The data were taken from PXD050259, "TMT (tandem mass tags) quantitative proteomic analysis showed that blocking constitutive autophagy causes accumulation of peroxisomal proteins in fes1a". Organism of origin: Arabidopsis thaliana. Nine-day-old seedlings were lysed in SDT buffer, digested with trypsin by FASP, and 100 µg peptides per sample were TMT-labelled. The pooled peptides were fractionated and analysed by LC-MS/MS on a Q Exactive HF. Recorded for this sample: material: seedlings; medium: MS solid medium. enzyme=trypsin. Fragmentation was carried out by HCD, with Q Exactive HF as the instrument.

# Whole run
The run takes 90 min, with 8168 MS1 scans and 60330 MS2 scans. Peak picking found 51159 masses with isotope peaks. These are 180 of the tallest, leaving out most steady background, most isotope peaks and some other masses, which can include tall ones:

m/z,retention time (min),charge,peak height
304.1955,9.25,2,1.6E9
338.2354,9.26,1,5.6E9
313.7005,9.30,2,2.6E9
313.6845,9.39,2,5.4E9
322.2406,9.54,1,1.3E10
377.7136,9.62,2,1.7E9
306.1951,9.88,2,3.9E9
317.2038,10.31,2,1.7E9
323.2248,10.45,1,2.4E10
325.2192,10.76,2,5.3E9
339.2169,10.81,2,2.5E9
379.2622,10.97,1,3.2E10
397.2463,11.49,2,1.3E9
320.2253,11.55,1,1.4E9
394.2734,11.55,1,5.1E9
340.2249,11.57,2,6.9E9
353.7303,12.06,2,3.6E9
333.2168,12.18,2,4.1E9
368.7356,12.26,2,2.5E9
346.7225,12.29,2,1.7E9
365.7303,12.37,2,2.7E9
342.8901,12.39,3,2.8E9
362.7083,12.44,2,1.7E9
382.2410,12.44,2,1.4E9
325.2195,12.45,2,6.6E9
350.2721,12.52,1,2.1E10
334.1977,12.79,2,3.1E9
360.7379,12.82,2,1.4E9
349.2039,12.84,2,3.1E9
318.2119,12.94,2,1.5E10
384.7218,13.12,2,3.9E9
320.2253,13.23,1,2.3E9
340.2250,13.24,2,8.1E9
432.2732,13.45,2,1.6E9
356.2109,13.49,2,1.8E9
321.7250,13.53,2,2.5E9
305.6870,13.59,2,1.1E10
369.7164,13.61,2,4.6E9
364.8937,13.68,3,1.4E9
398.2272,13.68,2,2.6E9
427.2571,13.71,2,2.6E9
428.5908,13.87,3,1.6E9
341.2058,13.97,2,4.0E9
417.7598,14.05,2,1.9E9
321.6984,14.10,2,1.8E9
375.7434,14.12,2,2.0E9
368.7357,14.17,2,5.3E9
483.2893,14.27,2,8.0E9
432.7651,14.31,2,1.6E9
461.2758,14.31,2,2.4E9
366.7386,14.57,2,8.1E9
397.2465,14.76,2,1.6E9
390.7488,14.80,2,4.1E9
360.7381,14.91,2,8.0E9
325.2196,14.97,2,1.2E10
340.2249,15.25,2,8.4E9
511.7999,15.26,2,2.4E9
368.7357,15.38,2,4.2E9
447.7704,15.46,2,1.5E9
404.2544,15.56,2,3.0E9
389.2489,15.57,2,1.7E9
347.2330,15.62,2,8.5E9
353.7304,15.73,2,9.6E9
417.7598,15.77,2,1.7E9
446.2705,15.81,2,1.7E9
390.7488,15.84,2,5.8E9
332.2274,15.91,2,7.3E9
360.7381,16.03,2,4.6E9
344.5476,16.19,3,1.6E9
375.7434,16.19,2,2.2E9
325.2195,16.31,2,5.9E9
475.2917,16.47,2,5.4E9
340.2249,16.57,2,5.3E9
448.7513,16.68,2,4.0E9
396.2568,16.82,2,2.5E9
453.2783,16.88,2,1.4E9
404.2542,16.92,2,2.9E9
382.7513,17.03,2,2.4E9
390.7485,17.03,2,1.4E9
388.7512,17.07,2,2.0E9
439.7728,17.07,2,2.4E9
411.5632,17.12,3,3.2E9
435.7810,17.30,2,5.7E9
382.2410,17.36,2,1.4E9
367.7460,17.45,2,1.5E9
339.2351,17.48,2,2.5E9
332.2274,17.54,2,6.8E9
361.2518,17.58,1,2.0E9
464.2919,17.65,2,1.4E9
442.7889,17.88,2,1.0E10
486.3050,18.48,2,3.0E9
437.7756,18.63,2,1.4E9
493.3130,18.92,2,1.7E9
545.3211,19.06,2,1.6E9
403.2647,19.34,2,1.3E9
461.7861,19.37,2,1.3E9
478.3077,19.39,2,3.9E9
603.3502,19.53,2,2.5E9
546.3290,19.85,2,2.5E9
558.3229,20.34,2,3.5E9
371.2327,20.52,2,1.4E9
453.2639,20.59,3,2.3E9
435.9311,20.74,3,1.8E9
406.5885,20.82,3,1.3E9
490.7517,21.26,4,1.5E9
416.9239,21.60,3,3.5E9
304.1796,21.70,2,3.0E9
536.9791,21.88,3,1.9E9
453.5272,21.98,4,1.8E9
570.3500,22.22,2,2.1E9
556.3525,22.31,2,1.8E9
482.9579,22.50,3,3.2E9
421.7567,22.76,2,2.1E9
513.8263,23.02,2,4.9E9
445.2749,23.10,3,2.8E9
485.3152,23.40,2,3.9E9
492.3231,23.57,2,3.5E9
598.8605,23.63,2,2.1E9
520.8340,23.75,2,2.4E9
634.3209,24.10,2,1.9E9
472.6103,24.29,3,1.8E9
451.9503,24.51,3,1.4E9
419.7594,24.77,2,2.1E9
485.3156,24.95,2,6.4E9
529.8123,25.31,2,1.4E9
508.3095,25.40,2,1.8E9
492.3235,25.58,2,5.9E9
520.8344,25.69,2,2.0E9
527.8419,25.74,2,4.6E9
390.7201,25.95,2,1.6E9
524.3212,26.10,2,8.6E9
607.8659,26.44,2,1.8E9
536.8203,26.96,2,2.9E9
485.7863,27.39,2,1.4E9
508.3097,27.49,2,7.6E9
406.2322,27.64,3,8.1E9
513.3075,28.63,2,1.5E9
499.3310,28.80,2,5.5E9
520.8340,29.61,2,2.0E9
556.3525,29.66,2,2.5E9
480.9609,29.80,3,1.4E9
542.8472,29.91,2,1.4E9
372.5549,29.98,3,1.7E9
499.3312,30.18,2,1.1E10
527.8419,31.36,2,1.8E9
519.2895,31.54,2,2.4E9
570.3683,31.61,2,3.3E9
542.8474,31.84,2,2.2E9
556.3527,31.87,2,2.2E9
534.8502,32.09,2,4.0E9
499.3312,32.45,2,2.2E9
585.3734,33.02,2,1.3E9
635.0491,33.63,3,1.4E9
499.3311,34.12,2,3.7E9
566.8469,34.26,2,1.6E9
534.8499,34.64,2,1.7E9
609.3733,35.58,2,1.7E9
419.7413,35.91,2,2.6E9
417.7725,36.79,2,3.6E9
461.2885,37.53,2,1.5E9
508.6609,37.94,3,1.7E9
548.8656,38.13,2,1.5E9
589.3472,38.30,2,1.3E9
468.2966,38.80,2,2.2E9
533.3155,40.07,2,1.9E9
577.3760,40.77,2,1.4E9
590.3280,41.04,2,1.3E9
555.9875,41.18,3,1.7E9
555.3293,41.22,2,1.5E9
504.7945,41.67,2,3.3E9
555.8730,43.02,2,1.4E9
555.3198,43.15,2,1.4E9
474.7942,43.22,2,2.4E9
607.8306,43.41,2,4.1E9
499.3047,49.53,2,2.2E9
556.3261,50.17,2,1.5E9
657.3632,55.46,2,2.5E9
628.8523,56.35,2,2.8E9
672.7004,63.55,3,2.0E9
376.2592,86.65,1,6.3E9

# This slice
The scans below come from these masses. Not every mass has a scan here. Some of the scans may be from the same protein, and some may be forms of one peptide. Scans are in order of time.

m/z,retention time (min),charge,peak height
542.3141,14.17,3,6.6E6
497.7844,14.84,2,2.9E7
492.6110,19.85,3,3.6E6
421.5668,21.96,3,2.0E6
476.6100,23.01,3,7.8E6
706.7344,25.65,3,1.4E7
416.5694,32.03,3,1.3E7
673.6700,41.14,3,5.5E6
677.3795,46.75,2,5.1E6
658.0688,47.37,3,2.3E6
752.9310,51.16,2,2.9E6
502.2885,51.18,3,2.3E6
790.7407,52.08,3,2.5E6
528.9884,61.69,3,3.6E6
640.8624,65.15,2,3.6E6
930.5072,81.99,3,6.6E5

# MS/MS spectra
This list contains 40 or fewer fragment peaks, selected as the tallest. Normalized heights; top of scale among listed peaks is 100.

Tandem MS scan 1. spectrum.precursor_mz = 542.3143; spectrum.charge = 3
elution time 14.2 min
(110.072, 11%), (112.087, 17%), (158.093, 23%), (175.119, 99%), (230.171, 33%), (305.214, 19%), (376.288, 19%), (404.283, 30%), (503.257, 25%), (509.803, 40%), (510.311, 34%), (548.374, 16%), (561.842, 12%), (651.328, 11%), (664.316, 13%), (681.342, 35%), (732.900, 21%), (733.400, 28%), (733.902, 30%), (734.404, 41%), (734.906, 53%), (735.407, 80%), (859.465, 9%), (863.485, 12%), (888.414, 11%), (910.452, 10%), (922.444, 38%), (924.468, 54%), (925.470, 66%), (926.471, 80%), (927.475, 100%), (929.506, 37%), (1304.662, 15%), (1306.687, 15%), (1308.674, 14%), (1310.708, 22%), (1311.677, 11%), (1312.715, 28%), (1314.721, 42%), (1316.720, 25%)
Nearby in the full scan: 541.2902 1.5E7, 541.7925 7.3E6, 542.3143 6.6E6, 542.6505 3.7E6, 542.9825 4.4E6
Best match: (tmtpro)-K(tmtpro)QQEAQER
Certainty: 90%
Interpreted peaks:
175.12,y1
503.26,y4
158.09,y1-NH3
305.21,whole tag
112.09,imm. R-NH3
561.84,b4++
888.41,y7

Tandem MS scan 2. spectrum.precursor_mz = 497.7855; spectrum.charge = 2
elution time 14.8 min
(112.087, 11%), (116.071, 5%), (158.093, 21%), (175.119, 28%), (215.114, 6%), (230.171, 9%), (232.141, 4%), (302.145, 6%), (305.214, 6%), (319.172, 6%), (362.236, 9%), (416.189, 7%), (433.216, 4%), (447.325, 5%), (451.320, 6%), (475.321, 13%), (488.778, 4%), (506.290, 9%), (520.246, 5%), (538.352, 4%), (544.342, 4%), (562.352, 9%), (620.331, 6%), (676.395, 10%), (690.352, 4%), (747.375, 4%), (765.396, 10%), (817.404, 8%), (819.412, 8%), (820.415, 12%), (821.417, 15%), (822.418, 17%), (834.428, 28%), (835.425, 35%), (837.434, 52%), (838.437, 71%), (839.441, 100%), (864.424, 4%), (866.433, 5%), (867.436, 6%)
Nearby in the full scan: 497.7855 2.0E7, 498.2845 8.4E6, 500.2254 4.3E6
Best match: (tmtpro)-GISNSGR
Certainty: 95%
Alternative assignments: (tmtpro)-GLSNSGR 5%
I/L variants: identical fragment masses.
Interpreted peaks for the leading candidate:
175.12,y1
158.09,y1-NH3
475.32,b2
112.09,imm. R-NH3
676.40,b4
362.24,b1
562.35,b3
416.19,y4-NH3
215.11,y2-NH3
305.21,whole tag
319.17,y3
302.15,y3-NH3
520.25,y5
447.33,a2
544.34,b3-H2O
232.14,y2
488.78,p-H2O++
433.22,y4

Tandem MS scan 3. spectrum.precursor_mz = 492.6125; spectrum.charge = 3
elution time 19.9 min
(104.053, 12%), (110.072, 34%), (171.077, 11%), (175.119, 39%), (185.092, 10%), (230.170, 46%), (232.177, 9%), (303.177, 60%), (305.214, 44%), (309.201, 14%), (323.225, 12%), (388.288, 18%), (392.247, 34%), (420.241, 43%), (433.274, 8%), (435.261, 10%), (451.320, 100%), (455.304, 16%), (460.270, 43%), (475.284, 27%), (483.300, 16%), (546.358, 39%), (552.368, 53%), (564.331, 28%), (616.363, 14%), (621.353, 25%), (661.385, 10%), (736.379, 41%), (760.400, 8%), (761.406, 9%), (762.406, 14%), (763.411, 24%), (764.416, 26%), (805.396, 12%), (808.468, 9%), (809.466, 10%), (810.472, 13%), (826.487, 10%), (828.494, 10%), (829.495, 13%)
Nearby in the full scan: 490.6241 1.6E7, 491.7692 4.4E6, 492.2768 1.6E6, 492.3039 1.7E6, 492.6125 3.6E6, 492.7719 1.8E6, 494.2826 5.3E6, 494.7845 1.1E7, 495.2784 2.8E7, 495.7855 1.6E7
Best match: (tmtpro)-STAGDSTTK(tmtpro)
Certainty: 99%
Interpreted peaks:
451.32,y1
552.37,y2
305.21,whole tag
736.38,b5
392.25,b1
564.33,b3
475.28,b2-H2O
621.35,b4
805.40,b6-H2O

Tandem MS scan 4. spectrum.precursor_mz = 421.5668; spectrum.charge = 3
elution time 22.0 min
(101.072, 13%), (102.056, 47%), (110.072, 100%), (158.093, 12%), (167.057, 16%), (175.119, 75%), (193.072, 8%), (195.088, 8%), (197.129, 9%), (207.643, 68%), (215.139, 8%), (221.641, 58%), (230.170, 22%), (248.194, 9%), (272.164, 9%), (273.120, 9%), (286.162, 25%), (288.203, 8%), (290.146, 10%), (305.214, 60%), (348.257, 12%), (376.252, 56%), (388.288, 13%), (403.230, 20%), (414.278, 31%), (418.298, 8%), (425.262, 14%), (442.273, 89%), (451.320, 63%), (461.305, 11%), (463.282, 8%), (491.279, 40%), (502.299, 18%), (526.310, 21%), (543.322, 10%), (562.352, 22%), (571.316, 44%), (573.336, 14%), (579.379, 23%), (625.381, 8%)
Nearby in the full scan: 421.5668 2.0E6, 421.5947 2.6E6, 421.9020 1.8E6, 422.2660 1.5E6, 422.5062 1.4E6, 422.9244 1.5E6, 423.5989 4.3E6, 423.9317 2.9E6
Best match: (tmtpro)-DAM(ox)VTHLR
Certainty: 95%
Interpreted peaks:
110.07,imm. H
175.12,y1
305.21,whole tag
491.28,b2
526.31,y4
425.26,y3
158.09,y1-NH3
625.38,y5
288.20,y2
463.28,a2

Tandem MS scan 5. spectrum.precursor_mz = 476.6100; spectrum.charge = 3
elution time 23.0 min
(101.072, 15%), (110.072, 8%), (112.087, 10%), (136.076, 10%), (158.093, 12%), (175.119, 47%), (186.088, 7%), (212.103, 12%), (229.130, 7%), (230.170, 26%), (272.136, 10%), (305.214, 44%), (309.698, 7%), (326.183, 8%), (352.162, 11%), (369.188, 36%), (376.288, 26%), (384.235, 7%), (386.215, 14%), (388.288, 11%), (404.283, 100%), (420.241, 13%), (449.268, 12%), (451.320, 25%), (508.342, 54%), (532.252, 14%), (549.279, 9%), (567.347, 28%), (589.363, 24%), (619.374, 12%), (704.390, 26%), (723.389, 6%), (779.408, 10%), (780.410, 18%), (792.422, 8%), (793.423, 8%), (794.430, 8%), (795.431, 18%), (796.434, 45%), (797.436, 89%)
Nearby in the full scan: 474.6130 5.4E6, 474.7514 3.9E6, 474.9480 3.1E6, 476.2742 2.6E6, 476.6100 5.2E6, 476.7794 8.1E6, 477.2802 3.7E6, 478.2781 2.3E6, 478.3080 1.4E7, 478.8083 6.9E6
Best match: (tmtpro)-VANDSQGK(tmtpro) with an M+1 precursor
Certainty: 99%
Interpreted peaks:
404.28,b1
508.34,y2
305.21,whole tag
704.39,b4
376.29,a1
451.32,y1
589.36,b3
101.07,imm. Q
619.37,y3-NH3

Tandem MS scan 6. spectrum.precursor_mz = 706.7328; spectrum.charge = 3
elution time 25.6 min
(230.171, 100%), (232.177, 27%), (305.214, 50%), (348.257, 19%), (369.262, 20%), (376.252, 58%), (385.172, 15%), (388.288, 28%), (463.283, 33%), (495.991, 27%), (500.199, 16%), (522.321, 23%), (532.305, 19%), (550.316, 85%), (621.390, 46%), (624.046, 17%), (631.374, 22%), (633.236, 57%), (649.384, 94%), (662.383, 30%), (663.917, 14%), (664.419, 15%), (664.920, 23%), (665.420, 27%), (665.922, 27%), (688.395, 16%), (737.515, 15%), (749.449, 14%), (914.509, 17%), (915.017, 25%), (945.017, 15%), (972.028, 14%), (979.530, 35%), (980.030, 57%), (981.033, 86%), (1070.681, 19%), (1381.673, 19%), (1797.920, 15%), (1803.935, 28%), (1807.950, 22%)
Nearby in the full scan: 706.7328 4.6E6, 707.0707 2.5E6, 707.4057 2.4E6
Best match: (tmtpro)-K(tmtpro)TGASK(tmtpro)PSAEDD
Certainty: 60%
Interpreted peaks:
633.24,y6
305.21,whole tag
369.26,b1++
1381.67,y11
737.52,b1

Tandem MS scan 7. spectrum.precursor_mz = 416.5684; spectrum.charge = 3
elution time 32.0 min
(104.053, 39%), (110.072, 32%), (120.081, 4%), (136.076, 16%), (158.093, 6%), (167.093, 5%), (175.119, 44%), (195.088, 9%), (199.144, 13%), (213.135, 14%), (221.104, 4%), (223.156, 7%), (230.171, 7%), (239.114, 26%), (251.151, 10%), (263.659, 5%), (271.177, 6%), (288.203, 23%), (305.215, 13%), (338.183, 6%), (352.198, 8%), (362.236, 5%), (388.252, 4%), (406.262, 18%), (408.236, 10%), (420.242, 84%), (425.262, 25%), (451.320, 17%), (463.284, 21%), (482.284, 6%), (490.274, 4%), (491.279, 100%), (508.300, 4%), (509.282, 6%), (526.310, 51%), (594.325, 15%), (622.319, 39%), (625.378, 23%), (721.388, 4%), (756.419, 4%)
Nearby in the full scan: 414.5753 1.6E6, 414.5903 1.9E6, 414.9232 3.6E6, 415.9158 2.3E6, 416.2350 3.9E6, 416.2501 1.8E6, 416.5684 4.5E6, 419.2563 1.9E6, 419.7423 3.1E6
Best match: (tmtpro)-DAMVTHLR with an M+1 precursor
Certainty: 99%
Interpreted peaks:
491.28,b2
420.24,b1
526.31,y4
175.12,y1
622.32,b3
104.05,imm. M
110.07,imm. H
239.11,int TH
425.26,y3
288.20,y2
625.38,y5
463.28,a2
594.33,a3
213.14,y3++
305.22,whole tag
251.15,int HL
408.24,y3-NH3
352.20,int THL
223.16,int HL-CO
271.18,y2-NH3
158.09,y1-NH3
509.28,y4-NH3
338.18,int VTH
263.66,y4++
721.39,b4
221.10,int TH-H2O
508.30,y4-H2O
756.42,y6

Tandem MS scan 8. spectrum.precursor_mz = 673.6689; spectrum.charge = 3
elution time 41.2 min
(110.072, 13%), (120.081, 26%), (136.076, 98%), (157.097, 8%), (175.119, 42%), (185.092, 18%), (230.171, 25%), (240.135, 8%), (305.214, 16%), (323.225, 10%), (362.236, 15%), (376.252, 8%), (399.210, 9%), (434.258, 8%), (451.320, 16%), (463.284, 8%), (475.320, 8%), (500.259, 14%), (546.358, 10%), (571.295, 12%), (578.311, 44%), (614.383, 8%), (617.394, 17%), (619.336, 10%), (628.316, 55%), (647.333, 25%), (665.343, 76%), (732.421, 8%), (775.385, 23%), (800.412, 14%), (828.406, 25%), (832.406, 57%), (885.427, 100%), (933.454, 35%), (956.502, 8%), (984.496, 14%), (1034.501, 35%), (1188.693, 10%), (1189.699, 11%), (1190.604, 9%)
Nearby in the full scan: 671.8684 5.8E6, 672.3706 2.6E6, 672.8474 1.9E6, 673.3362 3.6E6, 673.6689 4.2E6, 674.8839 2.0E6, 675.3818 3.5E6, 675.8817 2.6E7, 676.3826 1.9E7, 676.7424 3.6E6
Best match: (tmtpro)-GTDSYGVTTGFGATSHR with an M+1 precursor
Certainty: 99%
Interpreted peaks:
885.43,b6
136.08,imm. Y
665.34,b4
832.41,y8
628.32,y6
578.31,b3
175.12,y1
1034.50,y10
933.45,y9
120.08,imm. F
647.33,b4-H2O
828.41,b5
775.39,y7
305.21,whole tag
362.24,b1
500.26,y4
984.50,b7
800.41,a5
110.07,imm. H
571.30,y5
399.21,y3
463.28,b2
157.10,int GV
956.50,a7

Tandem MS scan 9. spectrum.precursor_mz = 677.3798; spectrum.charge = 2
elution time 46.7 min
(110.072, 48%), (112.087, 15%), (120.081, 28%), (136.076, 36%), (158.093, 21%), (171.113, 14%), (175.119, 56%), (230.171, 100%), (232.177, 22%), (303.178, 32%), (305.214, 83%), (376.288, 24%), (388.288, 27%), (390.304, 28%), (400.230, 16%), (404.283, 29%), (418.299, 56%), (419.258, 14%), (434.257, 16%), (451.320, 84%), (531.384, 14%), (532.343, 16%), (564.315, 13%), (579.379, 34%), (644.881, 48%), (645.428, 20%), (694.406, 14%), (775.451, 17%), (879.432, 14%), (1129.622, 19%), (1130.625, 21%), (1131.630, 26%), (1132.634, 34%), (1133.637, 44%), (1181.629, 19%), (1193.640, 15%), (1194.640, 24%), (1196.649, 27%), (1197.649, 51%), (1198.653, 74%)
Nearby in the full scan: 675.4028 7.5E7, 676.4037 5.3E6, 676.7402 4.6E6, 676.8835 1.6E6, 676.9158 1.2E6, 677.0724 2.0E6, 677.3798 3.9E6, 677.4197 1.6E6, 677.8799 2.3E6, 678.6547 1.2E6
Best match: (tmtpro)-GIGLYNEAGR
Certainty: 98%
Interpreted peaks:
305.21,whole tag
175.12,y1
136.08,imm. Y
303.18,y3
158.09,y1-NH3
645.43,b4
532.34,b3
112.09,imm. R-NH3
879.43,y8

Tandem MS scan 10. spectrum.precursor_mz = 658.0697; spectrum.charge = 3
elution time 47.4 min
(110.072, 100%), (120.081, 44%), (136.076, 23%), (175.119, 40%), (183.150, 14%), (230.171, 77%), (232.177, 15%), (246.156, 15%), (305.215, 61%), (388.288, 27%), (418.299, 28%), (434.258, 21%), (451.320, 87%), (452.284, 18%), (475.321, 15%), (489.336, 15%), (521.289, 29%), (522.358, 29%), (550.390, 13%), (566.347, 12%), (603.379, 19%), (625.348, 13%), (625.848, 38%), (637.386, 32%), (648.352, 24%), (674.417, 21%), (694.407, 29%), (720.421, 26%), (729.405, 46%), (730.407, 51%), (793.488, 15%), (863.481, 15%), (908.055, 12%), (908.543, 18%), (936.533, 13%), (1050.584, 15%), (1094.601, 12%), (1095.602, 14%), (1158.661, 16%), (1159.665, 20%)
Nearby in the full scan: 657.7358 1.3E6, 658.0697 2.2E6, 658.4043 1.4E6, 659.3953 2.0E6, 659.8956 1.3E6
Best match: (tmtpro)-EVDK(tmtpro)VVGADK(tmtpro)
Certainty: 99%
Interpreted peaks:
451.32,y1
305.22,whole tag
637.39,y3
694.41,y4
648.35,b3
434.26,b1
566.35,y2

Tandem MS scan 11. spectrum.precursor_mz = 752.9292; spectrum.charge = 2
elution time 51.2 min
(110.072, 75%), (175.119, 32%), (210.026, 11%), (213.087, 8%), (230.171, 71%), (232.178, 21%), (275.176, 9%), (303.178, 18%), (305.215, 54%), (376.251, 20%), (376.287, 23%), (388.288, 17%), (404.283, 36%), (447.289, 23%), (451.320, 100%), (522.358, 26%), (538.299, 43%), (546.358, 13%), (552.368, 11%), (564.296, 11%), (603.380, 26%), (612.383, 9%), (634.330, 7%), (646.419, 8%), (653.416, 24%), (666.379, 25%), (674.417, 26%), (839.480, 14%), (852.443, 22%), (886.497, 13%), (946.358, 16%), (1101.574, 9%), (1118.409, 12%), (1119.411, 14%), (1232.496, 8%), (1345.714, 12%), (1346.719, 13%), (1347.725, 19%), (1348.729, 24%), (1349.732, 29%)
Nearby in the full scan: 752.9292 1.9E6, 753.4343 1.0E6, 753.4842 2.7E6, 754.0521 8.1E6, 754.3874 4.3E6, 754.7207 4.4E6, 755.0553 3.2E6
Best match: (tmtpro)-VFDADTTK(tmtpro)
Certainty: 99%
Interpreted peaks:
451.32,y1
305.22,whole tag
404.28,b1
666.38,b3
653.42,y3
376.29,a1
852.44,b5
839.48,y5
552.37,y2
1101.57,y7

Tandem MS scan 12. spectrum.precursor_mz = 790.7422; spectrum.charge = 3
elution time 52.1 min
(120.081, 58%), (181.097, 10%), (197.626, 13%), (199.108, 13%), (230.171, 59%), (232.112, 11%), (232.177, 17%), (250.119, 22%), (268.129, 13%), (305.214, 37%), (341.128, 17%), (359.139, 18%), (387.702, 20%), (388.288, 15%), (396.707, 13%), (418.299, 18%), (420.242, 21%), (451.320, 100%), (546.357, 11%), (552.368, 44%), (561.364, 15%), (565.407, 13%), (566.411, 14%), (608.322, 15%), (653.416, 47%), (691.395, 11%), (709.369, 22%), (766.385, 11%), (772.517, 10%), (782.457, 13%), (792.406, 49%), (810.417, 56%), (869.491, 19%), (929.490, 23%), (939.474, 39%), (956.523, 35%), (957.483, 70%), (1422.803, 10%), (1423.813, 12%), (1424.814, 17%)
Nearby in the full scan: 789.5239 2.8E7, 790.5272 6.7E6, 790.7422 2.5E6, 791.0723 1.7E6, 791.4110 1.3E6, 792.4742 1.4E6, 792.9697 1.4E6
Best match: (tmtpro)-DSTTTFPTC(cam)VSSETTK(tmtpro)
Certainty: 99%
Interpreted peaks:
451.32,y1
957.48,b6
120.08,imm. F
810.42,b5
792.41,b5-H2O
653.42,y3
552.37,y2
939.47,b6-H2O
305.21,whole tag
956.52,y6
929.49,a6
709.37,b4
420.24,b1
869.49,y5
359.14,int PTC(cam)
341.13,int PTC(cam)-H2O
608.32,b3
199.11,int PT
782.46,y4
181.10,int PT-H2O

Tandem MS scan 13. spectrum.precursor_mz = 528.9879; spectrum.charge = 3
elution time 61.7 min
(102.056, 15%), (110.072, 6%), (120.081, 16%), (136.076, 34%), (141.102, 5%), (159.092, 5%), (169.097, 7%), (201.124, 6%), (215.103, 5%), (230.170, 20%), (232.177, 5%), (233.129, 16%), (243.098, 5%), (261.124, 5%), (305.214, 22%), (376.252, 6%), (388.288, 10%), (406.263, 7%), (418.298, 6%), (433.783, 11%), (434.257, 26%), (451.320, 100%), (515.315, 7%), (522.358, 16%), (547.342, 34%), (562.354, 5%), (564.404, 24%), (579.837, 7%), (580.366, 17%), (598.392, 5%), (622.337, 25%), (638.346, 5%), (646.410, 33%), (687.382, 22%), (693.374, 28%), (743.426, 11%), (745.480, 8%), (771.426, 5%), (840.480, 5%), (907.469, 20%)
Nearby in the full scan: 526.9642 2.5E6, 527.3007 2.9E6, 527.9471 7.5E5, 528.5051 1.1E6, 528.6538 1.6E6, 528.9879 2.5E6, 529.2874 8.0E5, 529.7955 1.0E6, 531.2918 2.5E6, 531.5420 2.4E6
Best match: (tmtpro)-TSEAVDILK(tmtpro) with an M+1 precursor
Certainty: 99%
Interpreted peaks:
451.32,y1
693.37,b4
622.34,b3
564.40,y2
305.21,whole tag
907.47,b6
102.06,imm. E
406.26,b1

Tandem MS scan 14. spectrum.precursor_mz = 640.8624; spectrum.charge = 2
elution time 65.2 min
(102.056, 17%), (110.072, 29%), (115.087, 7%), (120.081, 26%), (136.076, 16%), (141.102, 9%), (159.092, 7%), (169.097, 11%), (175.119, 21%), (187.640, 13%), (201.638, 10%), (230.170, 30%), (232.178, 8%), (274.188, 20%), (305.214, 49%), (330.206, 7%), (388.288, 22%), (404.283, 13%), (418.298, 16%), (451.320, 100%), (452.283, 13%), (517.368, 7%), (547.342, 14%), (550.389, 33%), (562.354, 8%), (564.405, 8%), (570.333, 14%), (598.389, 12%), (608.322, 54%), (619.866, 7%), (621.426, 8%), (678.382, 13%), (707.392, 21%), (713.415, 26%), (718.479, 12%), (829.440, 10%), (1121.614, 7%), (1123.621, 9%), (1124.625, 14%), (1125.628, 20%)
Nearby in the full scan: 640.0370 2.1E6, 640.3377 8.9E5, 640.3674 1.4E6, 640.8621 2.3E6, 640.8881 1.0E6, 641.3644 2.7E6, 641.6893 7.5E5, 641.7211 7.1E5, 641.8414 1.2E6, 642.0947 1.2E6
Best match: (tmtpro)-FPSLEEVR
Certainty: 90%
Interpreted peaks:
305.21,whole tag
120.08,imm. F
175.12,y1
274.19,y2
102.06,imm. E
452.28,b1
829.44,y7

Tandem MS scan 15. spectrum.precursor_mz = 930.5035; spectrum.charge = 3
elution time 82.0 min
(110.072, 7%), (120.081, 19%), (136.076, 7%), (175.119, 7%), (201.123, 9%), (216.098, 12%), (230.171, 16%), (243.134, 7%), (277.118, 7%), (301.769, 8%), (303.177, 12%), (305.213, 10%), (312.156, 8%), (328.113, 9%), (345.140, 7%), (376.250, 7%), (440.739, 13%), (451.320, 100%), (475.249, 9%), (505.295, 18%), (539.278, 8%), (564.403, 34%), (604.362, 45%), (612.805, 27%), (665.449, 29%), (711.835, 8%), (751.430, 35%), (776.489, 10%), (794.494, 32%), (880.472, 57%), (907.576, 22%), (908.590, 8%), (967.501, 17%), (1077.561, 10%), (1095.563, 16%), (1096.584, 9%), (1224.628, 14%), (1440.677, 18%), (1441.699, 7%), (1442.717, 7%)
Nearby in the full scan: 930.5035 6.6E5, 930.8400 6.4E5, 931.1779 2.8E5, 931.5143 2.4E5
Best match: (tmtpro)-AEVFESQETDIESLLETLK(tmtpro)
Certainty: 99%
Interpreted peaks:
451.32,y1
880.47,b5
604.36,b3
751.43,b4
564.40,y2
794.49,y4
665.45,y3
907.58,y5
120.08,imm. F
1440.68,b10
505.30,b2
967.50,b6
1095.56,b7
216.10,int SQ
305.21,whole tag
776.49,y4-H2O
1077.56,b7-H2O
201.12,int SL
345.14,int ESQ
376.25,b1
277.12,int FE
243.13,int IE

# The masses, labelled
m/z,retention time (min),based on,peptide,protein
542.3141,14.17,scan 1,(tmtpro)-K(tmtpro)QQEAQER,TDX
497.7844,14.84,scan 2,(tmtpro)-GISNSGR,Molybdopterin synthase sulfur carrier subunit (A0A7G2EWZ4) (or a close relative)
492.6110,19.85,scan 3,(tmtpro)-STAGDSTTK(tmtpro),DRT102
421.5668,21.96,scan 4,(tmtpro)-DAM(ox)VTHLR,DRT102
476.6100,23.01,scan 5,(tmtpro)-VANDSQGK(tmtpro) with an M+1 precursor,PfkB-like carbohydrate kinase family protein (F4JM15)
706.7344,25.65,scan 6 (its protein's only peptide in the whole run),(tmtpro)-K(tmtpro)TGASK(tmtpro)PSAEDD (uncertain),"At1g51060, if the peptide is right (rests on one peptide)"
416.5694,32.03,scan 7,(tmtpro)-DAMVTHLR with an M+1 precursor,DRT102
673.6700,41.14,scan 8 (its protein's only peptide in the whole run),(tmtpro)-GTDSYGVTTGFGATSHR with an M+1 precursor,PAL2 (or a close relative) (rests on one peptide)
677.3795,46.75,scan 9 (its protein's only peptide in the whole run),(tmtpro)-GIGLYNEAGR,Transmembrane protein (DUF616) (F4HV06) (rests on one peptide)
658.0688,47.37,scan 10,(tmtpro)-EVDK(tmtpro)VVGADK(tmtpro),TDX
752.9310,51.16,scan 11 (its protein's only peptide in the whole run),(tmtpro)-VFDADTTK(tmtpro),RPN5B (rests on one peptide)
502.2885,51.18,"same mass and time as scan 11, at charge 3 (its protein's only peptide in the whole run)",(tmtpro)-VFDADTTK(tmtpro),RPN5B (rests on one peptide)
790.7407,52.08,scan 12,(tmtpro)-DSTTTFPTC(cam)VSSETTK(tmtpro),PfkB-like carbohydrate kinase family protein (F4JM15)
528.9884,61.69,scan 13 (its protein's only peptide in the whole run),(tmtpro)-TSEAVDILK(tmtpro) with an M+1 precursor,PAL2 (or a close relative) (rests on one peptide)
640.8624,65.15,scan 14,(tmtpro)-FPSLEEVR,Molybdopterin synthase sulfur carrier subunit (A0A7G2EWZ4)
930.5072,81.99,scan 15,(tmtpro)-AEVFESQETDIESLLETLK(tmtpro),PfkB-like carbohydrate kinase family protein (F4JM15)

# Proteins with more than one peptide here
- Scans 1 and 10: 2 peptides of TPR repeat-containing thioredoxin TDX (TDX, Q8VWG7). These scans cover residues 254-261 and 357-366 of its 380 residues.
- Scans 2 and 14: 2 peptides of Molybdopterin synthase sulfur carrier subunit (AT9943_LOCUS15170, A0A7G2EWZ4). These scans cover residues 228-234 and 343-350 of its 383 residues. 1 of the peptides could also come from a close relative.
- Scans 3, 4 and 7: 2 peptides of DNA damage-repair/toleration protein DRT102 (DRT102, Q05212). These scans cover residues 27-34 and 169-177 of its 310 residues.
- Scans 5, 12 and 15: 3 peptides of PfkB-like carbohydrate kinase family protein (At4g28706, F4JM15). These scans cover residues 108-115, 280-298 and 302-317 of its 440 residues.
- Scans 8 and 13: 2 peptides of Phenylalanine ammonia-lyase 2 (PAL2, P45724). These scans cover residues 105-121 and 502-510 of its 717 residues. Each could also come from a close relative.